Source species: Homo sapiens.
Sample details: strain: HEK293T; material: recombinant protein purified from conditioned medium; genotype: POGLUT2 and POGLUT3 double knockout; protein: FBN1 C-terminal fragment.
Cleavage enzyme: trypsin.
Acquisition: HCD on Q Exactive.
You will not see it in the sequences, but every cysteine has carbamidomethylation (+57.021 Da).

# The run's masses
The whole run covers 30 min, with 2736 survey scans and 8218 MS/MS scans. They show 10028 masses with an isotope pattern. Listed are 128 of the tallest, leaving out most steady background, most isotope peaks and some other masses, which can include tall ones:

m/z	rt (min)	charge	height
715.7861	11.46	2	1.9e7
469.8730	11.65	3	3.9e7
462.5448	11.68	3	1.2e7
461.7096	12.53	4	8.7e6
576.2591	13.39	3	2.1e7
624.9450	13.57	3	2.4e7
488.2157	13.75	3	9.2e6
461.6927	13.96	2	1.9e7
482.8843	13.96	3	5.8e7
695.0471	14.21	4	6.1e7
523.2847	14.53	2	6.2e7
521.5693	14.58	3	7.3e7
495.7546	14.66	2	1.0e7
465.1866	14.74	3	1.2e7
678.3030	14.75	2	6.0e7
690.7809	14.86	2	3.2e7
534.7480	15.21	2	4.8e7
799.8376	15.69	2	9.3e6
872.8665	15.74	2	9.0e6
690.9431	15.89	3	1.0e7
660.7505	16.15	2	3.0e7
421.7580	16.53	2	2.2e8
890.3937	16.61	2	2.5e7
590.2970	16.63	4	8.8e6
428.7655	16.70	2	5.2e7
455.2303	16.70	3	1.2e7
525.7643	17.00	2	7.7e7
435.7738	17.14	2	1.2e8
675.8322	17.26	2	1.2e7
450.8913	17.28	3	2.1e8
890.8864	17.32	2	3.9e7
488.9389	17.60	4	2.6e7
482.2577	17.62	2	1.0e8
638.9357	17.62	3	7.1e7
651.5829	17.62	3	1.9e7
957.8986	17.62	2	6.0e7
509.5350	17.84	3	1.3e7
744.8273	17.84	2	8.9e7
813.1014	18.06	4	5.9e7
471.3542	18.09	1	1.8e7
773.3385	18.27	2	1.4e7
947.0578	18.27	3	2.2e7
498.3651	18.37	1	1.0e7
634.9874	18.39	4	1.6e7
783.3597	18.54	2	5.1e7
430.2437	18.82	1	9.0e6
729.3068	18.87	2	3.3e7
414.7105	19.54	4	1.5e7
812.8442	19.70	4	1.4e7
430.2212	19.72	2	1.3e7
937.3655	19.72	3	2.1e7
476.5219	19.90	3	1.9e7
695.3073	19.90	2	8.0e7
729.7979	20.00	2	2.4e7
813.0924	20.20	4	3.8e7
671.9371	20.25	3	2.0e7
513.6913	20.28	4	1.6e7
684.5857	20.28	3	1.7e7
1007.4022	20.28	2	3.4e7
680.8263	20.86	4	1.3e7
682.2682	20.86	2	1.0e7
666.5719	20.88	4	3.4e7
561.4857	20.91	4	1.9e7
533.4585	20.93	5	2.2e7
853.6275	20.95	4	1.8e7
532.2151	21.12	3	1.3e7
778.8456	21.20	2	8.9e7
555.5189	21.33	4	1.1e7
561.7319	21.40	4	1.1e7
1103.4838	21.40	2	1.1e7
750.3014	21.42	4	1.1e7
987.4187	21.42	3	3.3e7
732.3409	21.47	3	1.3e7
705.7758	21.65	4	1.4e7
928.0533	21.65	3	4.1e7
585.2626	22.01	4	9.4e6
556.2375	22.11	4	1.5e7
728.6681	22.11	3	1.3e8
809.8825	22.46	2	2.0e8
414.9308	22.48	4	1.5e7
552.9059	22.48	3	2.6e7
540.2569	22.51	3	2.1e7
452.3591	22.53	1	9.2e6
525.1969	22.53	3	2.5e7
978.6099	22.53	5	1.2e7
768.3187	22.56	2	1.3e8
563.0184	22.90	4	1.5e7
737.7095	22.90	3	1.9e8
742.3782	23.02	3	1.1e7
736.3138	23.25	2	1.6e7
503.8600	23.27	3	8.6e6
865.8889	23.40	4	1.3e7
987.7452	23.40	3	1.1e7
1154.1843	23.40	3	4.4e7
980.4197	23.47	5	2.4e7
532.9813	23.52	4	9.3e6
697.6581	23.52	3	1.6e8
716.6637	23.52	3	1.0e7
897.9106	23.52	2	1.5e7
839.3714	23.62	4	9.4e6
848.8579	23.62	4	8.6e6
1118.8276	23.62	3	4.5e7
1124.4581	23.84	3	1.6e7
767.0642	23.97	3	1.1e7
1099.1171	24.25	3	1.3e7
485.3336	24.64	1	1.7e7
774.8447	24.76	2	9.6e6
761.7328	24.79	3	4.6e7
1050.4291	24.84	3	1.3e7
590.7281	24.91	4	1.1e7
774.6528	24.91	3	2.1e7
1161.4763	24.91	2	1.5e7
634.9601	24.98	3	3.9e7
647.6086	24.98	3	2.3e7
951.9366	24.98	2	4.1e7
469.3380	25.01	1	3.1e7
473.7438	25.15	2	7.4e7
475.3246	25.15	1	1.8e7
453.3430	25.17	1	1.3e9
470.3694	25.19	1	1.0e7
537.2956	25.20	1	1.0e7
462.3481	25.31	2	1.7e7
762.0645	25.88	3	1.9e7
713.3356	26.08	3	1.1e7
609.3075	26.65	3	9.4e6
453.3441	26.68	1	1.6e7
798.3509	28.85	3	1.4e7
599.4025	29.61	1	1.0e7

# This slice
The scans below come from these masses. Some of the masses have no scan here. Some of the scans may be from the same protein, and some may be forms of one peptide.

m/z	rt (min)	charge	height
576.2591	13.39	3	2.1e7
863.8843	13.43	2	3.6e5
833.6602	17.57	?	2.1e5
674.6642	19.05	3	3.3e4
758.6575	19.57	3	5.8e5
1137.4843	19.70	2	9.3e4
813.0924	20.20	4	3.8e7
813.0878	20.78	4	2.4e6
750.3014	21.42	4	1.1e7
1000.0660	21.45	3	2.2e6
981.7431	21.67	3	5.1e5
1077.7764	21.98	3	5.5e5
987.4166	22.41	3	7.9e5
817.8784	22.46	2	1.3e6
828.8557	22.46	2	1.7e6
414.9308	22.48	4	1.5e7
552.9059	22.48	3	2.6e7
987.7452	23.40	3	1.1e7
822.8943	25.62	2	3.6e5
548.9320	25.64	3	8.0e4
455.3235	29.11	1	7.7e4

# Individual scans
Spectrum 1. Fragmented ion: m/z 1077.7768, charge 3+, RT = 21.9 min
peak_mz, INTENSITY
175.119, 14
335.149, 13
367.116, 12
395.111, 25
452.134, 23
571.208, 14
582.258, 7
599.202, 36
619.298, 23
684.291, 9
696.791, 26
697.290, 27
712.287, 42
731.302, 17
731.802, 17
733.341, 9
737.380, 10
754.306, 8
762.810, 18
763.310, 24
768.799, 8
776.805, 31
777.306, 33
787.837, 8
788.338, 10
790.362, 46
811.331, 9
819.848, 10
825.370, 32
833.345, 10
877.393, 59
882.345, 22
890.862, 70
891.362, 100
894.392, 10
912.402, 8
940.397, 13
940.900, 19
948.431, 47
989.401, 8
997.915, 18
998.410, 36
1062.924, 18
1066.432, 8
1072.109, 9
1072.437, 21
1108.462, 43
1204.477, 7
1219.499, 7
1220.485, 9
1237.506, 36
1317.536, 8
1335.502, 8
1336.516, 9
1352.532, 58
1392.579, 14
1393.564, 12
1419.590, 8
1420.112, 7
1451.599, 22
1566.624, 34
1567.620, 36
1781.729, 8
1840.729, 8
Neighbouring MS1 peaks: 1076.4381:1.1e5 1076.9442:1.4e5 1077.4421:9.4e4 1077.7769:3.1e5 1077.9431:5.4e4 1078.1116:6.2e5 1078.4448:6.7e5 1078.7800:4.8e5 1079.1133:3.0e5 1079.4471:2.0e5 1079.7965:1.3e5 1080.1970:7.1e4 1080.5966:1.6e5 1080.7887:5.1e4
Proposed peptides:
1. CN(-nh3)HGFILSHNNDCIDVDECASGNGNLCR (favoured, 75%)
Fragment ions:
175.12: y1
335.15: y2
367.12: a3
395.11: b3
452.13: b4
571.21: a5
582.26: b10++
599.20: b5
619.30: y5
684.29: a6
696.79: b12++
697.29: b12++ isotope
712.29: b6
733.34: y6
776.81: b13++
777.31: b13++ isotope
790.36: y7
825.37: b7
833.35: b14++
877.39: y8
882.35: b15-NH3++
890.86: b15++
891.36: b15++ isotope
894.39: b8-H2O
912.40: b8
940.40: b16++
940.90: b16++ isotope
948.43: y9
989.40: b17-NH3++
997.92: b17++
998.41: b17++ isotope
1072.11: parent-NH3+++
1072.44: parent-NH3+++ isotope
1108.46: y10
1219.50: y11-H2O
1220.49: y11-NH3
1237.51: y11
1352.53: y12
1392.58: b12
1451.60: y13
1566.62: y14
1567.62: y14 isotope

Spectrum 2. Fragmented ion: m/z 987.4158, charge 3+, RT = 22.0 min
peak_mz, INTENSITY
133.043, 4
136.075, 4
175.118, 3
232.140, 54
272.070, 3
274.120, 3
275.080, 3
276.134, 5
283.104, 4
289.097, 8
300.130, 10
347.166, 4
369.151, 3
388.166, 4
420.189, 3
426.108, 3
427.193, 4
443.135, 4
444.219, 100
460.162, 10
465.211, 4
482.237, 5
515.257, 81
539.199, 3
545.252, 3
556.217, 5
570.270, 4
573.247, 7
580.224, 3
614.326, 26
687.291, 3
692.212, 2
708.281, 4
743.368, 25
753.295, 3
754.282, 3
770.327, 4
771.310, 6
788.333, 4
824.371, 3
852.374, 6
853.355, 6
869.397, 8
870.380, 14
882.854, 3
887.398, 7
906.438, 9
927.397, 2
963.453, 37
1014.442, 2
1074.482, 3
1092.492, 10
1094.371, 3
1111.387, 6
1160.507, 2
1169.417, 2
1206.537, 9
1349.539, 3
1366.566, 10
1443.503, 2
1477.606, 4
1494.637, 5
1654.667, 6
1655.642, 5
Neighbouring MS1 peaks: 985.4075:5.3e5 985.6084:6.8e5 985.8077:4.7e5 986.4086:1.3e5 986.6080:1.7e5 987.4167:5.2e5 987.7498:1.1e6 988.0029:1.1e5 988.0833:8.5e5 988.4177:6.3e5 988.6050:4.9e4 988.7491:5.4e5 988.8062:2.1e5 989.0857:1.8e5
Proposed peptides:
1. NGQCINTVGSFQCQCNEGYEVAPDGR (secure, 99%)
Fragment ions:
133.04: immonium C(cam)
136.08: immonium Y
175.12: y1
232.14: y2
274.12: internal-CI
275.08: internal-CN
276.13: internal-FQ
283.10: b3-NH3
289.10: internal-QC
300.13: b3
347.17: y3
388.17: internal-CIN
420.19: internal-GSFQ
427.19: y4-NH3
443.14: b4-NH3
444.22: y4
460.16: b4
482.24: y9++
515.26: y5
545.25: a5
556.22: b5-NH3
573.25: b5
614.33: y6
687.29: b6
743.37: y7
770.33: b7-H2O
771.31: b7-NH3
788.33: b7
869.40: b8-H2O
870.38: b8-NH3
882.85: y15-H2O++
887.40: b8
906.44: y8
927.40: b9-NH3
963.45: y9
1014.44: b10-NH3
1074.48: y10-H2O
1092.49: y10
1160.51: b11-H2O
1206.54: y11
1349.54: y12-NH3
1366.57: y12
1477.61: y13-NH3
1494.64: y13
1654.67: y14

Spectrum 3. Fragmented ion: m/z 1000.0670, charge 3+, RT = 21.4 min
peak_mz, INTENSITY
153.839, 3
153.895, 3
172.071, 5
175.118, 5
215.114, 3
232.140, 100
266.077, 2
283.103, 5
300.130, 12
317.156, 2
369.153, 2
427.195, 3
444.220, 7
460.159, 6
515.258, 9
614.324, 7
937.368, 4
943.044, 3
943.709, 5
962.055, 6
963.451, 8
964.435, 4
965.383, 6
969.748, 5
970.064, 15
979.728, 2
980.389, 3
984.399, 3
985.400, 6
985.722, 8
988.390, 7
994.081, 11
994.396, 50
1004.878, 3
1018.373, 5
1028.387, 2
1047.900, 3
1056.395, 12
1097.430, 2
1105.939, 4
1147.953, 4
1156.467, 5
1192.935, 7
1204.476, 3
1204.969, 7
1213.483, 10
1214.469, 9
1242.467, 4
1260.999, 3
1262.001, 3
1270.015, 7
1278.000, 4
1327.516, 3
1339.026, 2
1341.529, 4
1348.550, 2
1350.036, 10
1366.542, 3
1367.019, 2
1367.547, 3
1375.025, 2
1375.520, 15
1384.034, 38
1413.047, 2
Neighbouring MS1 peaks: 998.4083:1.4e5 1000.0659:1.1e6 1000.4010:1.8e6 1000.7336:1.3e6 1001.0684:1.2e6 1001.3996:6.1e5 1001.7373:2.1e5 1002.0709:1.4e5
Proposed peptides: no peptide assigned

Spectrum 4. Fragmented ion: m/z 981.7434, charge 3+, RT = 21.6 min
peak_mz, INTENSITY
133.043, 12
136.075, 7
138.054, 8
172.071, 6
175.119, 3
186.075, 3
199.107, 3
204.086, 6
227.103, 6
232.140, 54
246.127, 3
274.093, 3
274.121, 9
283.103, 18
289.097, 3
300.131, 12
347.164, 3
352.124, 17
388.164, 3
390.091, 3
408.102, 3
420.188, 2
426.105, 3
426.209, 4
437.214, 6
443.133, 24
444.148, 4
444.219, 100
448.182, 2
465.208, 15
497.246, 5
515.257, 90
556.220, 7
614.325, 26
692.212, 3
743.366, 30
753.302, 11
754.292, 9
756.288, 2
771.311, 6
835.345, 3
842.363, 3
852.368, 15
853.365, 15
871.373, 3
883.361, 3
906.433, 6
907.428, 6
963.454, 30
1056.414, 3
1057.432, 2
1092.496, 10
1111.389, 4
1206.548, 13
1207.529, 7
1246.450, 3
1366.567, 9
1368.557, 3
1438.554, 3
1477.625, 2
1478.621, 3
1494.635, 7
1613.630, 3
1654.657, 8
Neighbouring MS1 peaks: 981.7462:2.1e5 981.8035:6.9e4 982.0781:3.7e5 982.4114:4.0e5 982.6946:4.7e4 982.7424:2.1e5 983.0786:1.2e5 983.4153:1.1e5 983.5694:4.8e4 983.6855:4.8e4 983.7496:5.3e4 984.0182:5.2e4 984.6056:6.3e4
Proposed peptides: unknown

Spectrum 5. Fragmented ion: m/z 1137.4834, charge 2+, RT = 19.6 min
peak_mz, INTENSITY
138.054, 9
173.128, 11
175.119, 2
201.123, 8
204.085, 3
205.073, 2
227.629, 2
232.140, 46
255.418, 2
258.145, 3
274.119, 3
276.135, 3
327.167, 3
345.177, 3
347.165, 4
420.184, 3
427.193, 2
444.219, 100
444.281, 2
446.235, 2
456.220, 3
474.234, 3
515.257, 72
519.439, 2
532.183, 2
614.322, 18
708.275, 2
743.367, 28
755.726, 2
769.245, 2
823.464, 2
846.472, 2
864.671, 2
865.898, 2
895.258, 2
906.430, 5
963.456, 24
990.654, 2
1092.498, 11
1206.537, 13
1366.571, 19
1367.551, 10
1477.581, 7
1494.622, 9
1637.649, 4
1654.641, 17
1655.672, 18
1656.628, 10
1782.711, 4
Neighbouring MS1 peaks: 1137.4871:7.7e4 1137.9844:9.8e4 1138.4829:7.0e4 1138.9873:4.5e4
Relative to scan 2, the neutral mass is about 686.27 Da lighter. The peaks in common include that scan's y7, y8, y9, y10, y11, y12, y13 and y14. Shifted by that mass: that scan's b8 to 201.12 (b2 here).
Proposed peptides:
1. TVGSFQCQCNEGYEVAPDGR (secure, 99%)
Fragment ions:
173.13: a2
175.12: y1
201.12: b2
232.14: y2
258.15: b3
276.14: internal-FQ
327.17: b4-H2O
345.18: b4
347.17: y3
420.18: internal-GSFQ
427.19: y4-NH3
444.22: y4
474.23: b5-H2O
515.26: y5
532.18: internal-QCNE
614.32: y6
743.37: y7
906.43: y8
963.46: y9
1092.50: y10
1206.54: y11
1366.57: y12
1477.58: y13-NH3
1494.62: y13
1637.65: y14-NH3
1654.64: y14
1782.71: y15

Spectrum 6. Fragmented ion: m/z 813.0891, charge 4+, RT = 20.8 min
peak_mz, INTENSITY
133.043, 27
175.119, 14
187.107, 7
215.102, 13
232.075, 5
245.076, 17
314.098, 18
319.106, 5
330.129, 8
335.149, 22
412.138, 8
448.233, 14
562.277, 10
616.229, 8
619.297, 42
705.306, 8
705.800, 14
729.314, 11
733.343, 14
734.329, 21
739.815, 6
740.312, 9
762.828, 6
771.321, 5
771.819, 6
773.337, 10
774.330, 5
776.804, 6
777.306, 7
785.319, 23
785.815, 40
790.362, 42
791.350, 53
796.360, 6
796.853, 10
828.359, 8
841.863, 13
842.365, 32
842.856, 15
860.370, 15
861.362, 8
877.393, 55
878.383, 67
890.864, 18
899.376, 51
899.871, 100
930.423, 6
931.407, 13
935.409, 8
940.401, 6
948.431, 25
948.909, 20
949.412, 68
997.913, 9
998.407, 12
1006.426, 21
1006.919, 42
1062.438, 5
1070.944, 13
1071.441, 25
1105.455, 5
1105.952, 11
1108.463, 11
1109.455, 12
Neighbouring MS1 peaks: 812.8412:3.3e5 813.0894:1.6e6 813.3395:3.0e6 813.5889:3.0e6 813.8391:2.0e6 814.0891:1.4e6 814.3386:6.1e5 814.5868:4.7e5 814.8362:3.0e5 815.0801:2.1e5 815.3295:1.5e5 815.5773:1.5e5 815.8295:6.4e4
Proposed peptides:
1. CNHGFILSHNNDCIDVDECASGNGNLCR as its M+1 isotope (probable, 85%)
Fragment ions:
133.04: a1
175.12: y1
187.11: internal-DV-CO
215.10: internal-DV
232.08: internal-CA
245.08: internal-DE
319.11: internal-CAS
330.13: internal-DVD
335.15: y2
412.14: b3
448.23: y3
562.28: y4
616.23: b5
619.30: y5
705.31: b12++
729.31: b6
733.34: y6
773.34: y7-NH3
776.80: b13-NH3++
777.31: b13-NH3++ isotope
785.32: b13++
785.82: b13++ isotope
790.36: y7
841.86: b14++
842.37: b14++ isotope
860.37: y8-NH3
877.39: y8
878.38: y23+++
890.86: b15-NH3++
899.38: b15++
899.87: b15++ isotope
930.42: y9-H2O
931.41: y9-NH3
940.40: b16-NH3++
948.43: y9
948.91: b16++
949.41: b16++ isotope
997.91: b17-NH3++
998.41: b17-NH3++ isotope
1006.43: b17++
1006.92: b17++ isotope
1062.44: b18-NH3++
1070.94: b18++
1071.44: b18++ isotope
1108.46: y10

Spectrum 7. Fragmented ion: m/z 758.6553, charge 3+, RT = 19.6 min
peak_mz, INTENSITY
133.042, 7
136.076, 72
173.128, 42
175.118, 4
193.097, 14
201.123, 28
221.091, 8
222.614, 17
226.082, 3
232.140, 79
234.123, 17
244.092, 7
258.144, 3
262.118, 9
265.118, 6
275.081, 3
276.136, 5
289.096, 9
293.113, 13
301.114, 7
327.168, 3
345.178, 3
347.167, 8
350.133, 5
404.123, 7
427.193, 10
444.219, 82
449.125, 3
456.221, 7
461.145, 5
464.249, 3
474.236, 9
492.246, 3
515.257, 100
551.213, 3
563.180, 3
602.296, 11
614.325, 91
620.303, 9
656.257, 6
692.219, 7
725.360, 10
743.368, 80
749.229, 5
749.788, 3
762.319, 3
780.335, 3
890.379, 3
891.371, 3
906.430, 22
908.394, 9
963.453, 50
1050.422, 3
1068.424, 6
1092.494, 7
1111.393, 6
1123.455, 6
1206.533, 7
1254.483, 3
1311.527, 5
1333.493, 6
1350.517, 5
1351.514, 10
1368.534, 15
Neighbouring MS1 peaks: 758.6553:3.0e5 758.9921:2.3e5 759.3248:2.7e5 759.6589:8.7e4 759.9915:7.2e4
The same neutral mass as scan 5, in a different charge state and at about the same time. Recurring here: that scan's y4, y5, y6, y7, y8, y9, y10 and y11.
Proposed peptides:
1. TVGSFQCQCNEGYEVAPDGR (secure, 99%)
Fragment ions:
133.04: immonium C(cam)
136.08: immonium Y
173.13: a2
175.12: y1
193.10: internal-GY-CO
201.12: b2
221.09: internal-GY
222.61: y4++
226.08: internal-NE-H2O
232.14: y2
244.09: internal-NE
258.14: b3
265.12: internal-YE-CO
275.08: internal-CN
276.14: internal-FQ
289.10: internal-QC
293.11: internal-YE
301.11: internal-NEG
327.17: b4-H2O
345.18: b4
347.17: y3
350.13: internal-EGY
404.12: internal-CNE
427.19: y4-NH3
444.22: y4
449.13: internal-CQC
461.15: internal-CNEG
464.25: a5
474.24: b5-H2O
492.25: b5
515.26: y5
602.30: b6-H2O
614.33: y6
620.30: b6
725.36: y7-H2O
743.37: y7
762.32: b7-H2O
780.34: b7
890.38: b8-H2O
891.37: b8-NH3
906.43: y8
908.39: b8
963.45: y9
1050.42: b9-H2O
1068.42: b9
1092.49: y10
1206.53: y11
1350.52: b12-H2O
1351.51: b12-NH3
1368.53: b12

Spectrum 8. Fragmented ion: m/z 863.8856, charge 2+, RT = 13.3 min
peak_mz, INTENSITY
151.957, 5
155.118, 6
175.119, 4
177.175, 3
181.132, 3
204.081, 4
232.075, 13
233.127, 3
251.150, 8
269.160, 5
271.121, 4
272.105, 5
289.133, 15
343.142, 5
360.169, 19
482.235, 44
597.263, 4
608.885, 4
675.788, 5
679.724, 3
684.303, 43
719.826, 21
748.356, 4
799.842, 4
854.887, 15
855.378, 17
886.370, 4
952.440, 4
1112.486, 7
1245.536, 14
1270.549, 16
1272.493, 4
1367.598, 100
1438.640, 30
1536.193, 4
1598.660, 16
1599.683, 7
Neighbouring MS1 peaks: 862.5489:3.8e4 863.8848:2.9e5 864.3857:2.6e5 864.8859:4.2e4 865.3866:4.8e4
Proposed peptides:
1. KCAPGTCQNLDGSYR (secure, 99%)
Fragment ions:
175.12: y1
204.08: internal-CA-CO
232.08: internal-CA
271.12: b2-H2O
272.11: b2-NH3
289.13: b2
343.14: b3-NH3
360.17: b3
482.24: y4
597.26: y5
675.79: y12-NH3++
684.30: y12++
719.83: y13++
799.84: y14++
854.89: parent-H2O++
855.38: parent-NH3++
952.44: y8
1112.49: y9
1245.54: b11
1270.55: y11
1367.60: y12
1438.64: y13
1598.66: y14

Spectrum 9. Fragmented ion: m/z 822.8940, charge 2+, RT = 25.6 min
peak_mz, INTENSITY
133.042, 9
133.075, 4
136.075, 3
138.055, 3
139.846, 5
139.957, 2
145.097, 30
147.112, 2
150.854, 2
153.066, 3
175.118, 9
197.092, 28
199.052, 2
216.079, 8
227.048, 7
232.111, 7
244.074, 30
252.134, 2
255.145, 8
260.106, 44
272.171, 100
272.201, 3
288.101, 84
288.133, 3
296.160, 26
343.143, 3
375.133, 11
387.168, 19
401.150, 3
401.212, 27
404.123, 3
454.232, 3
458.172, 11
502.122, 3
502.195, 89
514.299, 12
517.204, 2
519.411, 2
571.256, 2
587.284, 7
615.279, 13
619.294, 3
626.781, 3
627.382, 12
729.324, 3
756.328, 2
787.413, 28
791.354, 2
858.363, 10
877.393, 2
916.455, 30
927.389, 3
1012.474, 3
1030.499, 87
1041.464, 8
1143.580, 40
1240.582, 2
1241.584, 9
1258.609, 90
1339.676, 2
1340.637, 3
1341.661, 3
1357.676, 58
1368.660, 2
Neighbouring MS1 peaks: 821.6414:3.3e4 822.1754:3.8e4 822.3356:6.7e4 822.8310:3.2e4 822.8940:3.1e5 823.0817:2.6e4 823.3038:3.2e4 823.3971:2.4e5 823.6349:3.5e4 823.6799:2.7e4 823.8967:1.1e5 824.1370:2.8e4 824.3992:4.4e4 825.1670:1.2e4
Proposed peptides:
1. (+26)-TCVDINECLLEPR (probable, 85%)
Fragment ions:
133.04: immonium C(cam)
175.12: y1
255.15: y2-NH3
260.11: a2
272.17: y2
288.10: b2
375.13: internal-CVD
387.17: b3
401.21: y3
404.12: internal-NEC
502.20: b4
514.30: y4
517.20: internal-INEC
587.28: a5
615.28: b5
627.38: y5
729.32: b6
787.41: y6
858.36: b7
916.46: y7
1030.50: y8
1143.58: y9
1241.58: y10-NH3
1258.61: y10
1339.68: y11-H2O
1340.64: y11-NH3
1357.68: y11

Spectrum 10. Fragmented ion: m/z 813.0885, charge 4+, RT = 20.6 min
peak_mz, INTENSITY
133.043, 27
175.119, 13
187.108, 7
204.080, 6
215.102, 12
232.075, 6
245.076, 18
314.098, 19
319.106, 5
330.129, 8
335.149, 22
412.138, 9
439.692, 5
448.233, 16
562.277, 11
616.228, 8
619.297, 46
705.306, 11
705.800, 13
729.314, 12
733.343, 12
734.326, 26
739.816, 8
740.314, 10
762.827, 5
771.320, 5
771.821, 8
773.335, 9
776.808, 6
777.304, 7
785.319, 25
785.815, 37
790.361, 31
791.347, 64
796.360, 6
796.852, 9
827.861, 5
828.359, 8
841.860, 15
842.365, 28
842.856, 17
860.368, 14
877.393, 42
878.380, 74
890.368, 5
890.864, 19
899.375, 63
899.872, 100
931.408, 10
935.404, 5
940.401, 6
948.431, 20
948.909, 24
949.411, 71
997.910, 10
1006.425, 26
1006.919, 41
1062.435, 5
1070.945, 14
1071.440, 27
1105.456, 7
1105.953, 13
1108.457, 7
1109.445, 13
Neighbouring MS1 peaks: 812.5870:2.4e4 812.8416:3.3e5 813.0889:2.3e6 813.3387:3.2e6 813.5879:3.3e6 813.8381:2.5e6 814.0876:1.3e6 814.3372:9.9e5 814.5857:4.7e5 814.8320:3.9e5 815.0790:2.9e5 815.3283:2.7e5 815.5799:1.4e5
Proposed peptides:
1. CNHGFILSHNNDCIDVDECASGN(deam)GNLCR (probable, 90%)
2. CNHGFILSHNNDCIDVDECASGNGNLCR as its M+1 isotope (outside chance, 10%)
The extra dalton could be deamidation or an isotope peak.
Fragment ions (first sequence):
133.04: a1
175.12: y1
187.11: internal-DV-CO
204.08: internal-CA-CO
215.10: internal-DV
232.08: internal-CA
245.08: internal-DE
319.11: internal-CAS
330.13: internal-DVD
335.15: y2
412.14: b3
439.69: y8++
448.23: y3
562.28: y4
616.23: b5
619.30: y5
705.31: b12++
729.31: b6
734.33: y6
776.81: b13-NH3++
777.30: b13-NH3++ isotope
785.32: b13++
785.82: b13++ isotope
791.35: y7
841.86: b14++
842.37: b14++ isotope
860.37: y8-H2O
878.38: y8
890.37: b15-H2O++
890.86: b15-NH3++
899.38: b15++
899.87: b15++ isotope
931.41: y9-H2O
940.40: b16-NH3++
948.91: b16++
949.41: y9
997.91: b17-NH3++
1006.43: b17++
1006.92: b17++ isotope
1062.44: b18-NH3++
1070.95: b18++
1071.44: b18++ isotope
1109.45: y10

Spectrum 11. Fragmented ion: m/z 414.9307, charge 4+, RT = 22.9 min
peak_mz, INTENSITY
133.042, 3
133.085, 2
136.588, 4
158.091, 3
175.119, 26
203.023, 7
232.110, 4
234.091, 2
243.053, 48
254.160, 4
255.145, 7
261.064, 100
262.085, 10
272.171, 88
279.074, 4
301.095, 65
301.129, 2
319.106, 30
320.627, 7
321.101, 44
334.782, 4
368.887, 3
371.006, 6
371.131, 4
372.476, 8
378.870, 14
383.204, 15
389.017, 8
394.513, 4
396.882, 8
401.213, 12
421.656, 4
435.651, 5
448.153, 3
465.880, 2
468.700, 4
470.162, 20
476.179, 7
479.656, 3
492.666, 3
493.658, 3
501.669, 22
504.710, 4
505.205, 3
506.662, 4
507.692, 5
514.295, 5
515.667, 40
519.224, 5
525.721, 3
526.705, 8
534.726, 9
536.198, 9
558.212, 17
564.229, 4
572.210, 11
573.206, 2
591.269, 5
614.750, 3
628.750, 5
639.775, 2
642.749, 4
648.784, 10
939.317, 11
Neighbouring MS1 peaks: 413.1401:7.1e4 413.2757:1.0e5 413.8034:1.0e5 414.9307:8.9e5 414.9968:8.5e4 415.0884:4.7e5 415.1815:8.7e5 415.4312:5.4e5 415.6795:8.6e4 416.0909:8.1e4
Compared with scan 9, the neutral mass is about 11.92 Da heavier. The peaks in common include that scan's y1, y2, y3 and y4.
Proposed peptides:
1. TCVDINECLLEPR with a calcium ion in place of two protons (+37.947 Da) (unlocalised) (probable, 90%)
Fragment ions:
133.04: immonium C(cam)
136.59: y2++
158.09: y1-NH3
175.12: y1
234.09: a2
254.16: y2-H2O
255.15: y2-NH3
262.09: b2
272.17: y2
383.20: y3-H2O
401.21: y3
468.70: y7-H2O++
476.18: b4
514.30: y4
525.72: y8-H2O++
534.73: y8++
591.27: y9++
639.78: y10-H2O++
648.78: y10++

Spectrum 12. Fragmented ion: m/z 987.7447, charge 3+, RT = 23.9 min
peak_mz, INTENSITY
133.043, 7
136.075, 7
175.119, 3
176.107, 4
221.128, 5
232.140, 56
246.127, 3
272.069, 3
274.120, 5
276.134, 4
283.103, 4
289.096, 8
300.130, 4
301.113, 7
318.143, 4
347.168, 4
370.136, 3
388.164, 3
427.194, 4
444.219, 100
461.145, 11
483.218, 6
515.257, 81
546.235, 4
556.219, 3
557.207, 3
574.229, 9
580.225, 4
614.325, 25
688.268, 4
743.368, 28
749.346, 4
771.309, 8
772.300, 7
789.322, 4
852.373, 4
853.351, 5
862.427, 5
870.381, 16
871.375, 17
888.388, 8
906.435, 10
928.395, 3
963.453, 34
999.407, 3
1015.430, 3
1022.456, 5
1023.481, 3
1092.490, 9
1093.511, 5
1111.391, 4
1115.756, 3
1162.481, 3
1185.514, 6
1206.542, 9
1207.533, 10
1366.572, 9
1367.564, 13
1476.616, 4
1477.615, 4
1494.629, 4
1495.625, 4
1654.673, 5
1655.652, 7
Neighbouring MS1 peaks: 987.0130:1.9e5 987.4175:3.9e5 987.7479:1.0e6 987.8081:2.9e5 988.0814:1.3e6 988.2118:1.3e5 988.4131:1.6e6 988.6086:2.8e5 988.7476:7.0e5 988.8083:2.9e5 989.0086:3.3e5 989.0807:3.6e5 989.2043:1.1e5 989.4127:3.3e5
Relative to scan 2, this peptide measures about 0.99 Da heavier. The peaks in common include that scan's y7, y8, y9, y10, y11, y12, y13 and y14. Shifted by that mass: scan 2's b3 to 301.11, b4 to 461.15, b5 to 574.23, b6 to 688.27, b7 to 789.32.
Proposed peptides:
1. N(deam)GQCINTVGSFQCQCNEGYEVAPDGR (favoured, 80%)
2. NGQ(deam)CINTVGSFQCQCNEGYEVAPDGR (outside chance, 10%)
Too few site-determining ions to place the modification firmly.
Fragment ions (first sequence):
133.04: immonium C(cam)
136.08: immonium Y
175.12: y1
232.14: y2
246.13: internal-CI-CO
274.12: internal-CI
276.13: internal-FQ
283.10: b3-H2O
289.10: internal-QC
301.11: b3
347.17: y3
388.16: internal-CIN
427.19: y4-NH3
444.22: y4
461.15: b4
515.26: y5
546.24: a5
556.22: b5-H2O
557.21: b5-NH3
574.23: b5
614.33: y6
688.27: b6
743.37: y7
771.31: b7-H2O
772.30: b7-NH3
789.32: b7
870.38: b8-H2O
888.39: b8
906.44: y8
963.45: y9
1092.49: y10
1162.48: b11-NH3
1206.54: y11
1366.57: y12
1367.56: y12 isotope
1476.62: y13-H2O
1477.62: y13-NH3
1494.63: y13
1495.63: y13 isotope
1654.67: y14

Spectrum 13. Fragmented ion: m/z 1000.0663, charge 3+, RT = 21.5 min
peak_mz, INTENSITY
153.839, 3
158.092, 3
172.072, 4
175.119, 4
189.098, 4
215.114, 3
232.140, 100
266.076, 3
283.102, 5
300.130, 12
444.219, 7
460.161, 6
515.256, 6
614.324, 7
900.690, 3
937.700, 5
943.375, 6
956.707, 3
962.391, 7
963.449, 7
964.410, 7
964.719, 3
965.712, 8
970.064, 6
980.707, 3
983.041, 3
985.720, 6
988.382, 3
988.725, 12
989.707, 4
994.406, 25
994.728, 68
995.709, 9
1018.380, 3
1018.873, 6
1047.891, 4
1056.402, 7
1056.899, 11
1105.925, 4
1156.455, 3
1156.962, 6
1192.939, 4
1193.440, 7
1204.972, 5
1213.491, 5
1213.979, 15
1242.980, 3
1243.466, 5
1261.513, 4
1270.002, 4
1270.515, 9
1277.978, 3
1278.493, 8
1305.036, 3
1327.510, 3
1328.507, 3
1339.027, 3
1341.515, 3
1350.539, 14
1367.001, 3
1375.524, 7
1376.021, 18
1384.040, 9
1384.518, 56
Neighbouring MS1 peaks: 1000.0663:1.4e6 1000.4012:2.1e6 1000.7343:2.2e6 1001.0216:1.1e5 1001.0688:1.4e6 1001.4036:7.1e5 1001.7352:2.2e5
Compared with scan 2, the neutral mass is about 37.95 Da heavier. The peaks in common include scan 2's b3, b4, y1, y2, y4, y5, y6 and y9.
Proposed peptides:
1. NGQCINTVGSFQCQCNEGYEVAPDGR + a calcium ion in place of two protons (+37.947 Da) (site open) (probable, 90%)
Fragment ions:
158.09: y1-NH3
172.07: b2
175.12: y1
215.11: y2-NH3
232.14: y2
283.10: b3-NH3
300.13: b3
444.22: y4
460.16: b4
515.26: y5
614.32: y6
963.45: y9
1018.87: y17-H2O++
1047.89: y18-NH3++
1056.40: y18++
1056.90: y18++ isotope
1105.93: y19++
1156.46: y20++
1156.96: y20++ isotope
1204.97: y21-NH3++
1261.51: y22-NH3++
1270.00: y22++
1270.52: y22++ isotope
1341.52: y23-NH3++

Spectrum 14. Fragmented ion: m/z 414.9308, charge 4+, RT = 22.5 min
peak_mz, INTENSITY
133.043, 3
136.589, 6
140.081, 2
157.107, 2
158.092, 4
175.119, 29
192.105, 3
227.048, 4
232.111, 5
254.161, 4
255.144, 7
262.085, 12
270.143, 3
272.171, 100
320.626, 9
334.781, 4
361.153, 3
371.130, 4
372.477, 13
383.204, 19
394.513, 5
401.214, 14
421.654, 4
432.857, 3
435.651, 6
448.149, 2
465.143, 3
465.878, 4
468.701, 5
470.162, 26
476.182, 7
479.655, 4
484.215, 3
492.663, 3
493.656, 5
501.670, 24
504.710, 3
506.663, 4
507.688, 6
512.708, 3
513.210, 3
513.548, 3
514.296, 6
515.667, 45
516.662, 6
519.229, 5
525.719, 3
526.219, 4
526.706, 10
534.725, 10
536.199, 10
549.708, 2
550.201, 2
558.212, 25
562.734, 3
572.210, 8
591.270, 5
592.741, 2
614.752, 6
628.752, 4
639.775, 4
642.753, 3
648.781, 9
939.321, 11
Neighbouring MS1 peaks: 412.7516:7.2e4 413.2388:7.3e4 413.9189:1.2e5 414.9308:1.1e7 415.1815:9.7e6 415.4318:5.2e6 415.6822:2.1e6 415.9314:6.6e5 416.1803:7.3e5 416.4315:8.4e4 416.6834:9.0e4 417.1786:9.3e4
Same precursor as scan 11 and at about the same time. The peaks in common include scan 11's y1, y2, y2++, y3, y4, y8++, y9++ and y10++.
Proposed peptides:
1. TCVDINECLLEPR, carrying a calcium ion in place of two protons (+37.947 Da) at an undetermined site (probable, 90%)
Fragment ions:
133.04: immonium C(cam)
136.59: y2++
157.11: y1-H2O
158.09: y1-NH3
175.12: y1
192.11: y3-H2O++
254.16: y2-H2O
255.14: y2-NH3
262.09: b2
272.17: y2
361.15: b3
383.20: y3-H2O
401.21: y3
468.70: y7-H2O++
476.18: b4
514.30: y4
525.72: y8-H2O++
534.73: y8++
591.27: y9++
639.78: y10-H2O++
648.78: y10++

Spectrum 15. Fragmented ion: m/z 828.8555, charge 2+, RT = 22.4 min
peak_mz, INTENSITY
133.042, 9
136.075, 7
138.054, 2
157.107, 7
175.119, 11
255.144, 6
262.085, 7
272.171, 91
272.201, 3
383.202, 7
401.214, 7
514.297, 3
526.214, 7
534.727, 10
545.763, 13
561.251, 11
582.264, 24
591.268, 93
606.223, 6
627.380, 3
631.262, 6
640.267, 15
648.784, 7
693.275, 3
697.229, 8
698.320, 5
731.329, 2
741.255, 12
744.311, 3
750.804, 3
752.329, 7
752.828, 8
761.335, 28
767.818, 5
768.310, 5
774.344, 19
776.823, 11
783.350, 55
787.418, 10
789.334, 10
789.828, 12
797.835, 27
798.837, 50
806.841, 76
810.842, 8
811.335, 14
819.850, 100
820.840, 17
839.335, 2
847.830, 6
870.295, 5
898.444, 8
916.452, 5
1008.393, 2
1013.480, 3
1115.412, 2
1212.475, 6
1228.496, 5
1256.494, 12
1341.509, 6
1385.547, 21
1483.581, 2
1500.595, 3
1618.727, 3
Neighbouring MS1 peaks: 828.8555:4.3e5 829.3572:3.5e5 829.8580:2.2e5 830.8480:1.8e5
Proposed peptides: unassigned

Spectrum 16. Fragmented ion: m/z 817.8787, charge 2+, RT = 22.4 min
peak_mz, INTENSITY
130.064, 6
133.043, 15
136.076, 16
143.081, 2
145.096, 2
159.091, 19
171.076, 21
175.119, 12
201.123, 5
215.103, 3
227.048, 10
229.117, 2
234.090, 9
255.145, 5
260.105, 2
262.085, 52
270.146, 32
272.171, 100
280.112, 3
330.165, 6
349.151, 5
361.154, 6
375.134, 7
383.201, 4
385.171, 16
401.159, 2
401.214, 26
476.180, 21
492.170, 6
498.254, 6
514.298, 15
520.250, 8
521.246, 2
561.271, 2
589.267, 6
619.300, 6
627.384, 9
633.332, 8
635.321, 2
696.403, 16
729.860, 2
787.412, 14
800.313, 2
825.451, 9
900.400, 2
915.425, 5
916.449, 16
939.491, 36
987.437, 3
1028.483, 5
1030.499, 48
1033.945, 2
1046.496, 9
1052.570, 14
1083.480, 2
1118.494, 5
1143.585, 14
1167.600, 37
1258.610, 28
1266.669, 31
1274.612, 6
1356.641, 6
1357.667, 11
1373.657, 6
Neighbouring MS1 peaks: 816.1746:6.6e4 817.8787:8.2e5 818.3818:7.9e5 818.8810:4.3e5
Proposed peptides: no confident match

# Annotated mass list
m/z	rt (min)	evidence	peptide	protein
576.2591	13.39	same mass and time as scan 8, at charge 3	KCAPGTCQNLDGSYR	FBN1
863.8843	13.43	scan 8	KCAPGTCQNLDGSYR	FBN1
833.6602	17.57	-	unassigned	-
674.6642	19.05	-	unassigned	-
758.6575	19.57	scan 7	TVGSFQCQCNEGYEVAPDGR	FBN1
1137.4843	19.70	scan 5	TVGSFQCQCNEGYEVAPDGR	FBN1
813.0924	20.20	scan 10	CNHGFILSHNNDCIDVDECASGN(deam)GNLCR	FBN1
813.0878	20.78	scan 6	CNHGFILSHNNDCIDVDECASGNGNLCR as its M+1 isotope	FBN1
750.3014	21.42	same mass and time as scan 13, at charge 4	NGQCINTVGSFQCQCNEGYEVAPDGR + a calcium ion in place of two protons (+37.947 Da) (site open)	FBN1
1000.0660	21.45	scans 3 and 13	NGQCINTVGSFQCQCNEGYEVAPDGR plus a calcium ion in place of two protons (+37.947 Da), site not determined	FBN1
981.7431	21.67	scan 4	unassigned	-
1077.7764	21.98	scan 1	CN(-nh3)HGFILSHNNDCIDVDECASGNGNLCR (uncertain)	FBN1, if the peptide is right
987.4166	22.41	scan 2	NGQCINTVGSFQCQCNEGYEVAPDGR	FBN1
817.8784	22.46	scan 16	unassigned	-
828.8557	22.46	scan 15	unassigned	-
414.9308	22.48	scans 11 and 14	TCVDINECLLEPR + a calcium ion in place of two protons (+37.947 Da) (site open)	FBN1
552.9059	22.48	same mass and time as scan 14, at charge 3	TCVDINECLLEPR, carrying a calcium ion in place of two protons (+37.947 Da) at an undetermined site	FBN1
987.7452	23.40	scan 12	N(deam)GQCINTVGSFQCQCNEGYEVAPDGR (site uncertain)	FBN1
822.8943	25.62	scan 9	(+26)-TCVDINECLLEPR	FBN1
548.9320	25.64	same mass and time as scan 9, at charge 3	(+26)-TCVDINECLLEPR	FBN1
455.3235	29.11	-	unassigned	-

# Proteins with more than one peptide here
- Scans 2, 5, 6, 7, 8, 9, 10, 11, 12, 13 and 14: 5 peptides of Fibrillin-1 (FBN1, P35555). These scans cover residues 1916-1997 of its 2871 residues. Scan 1 may belong here too.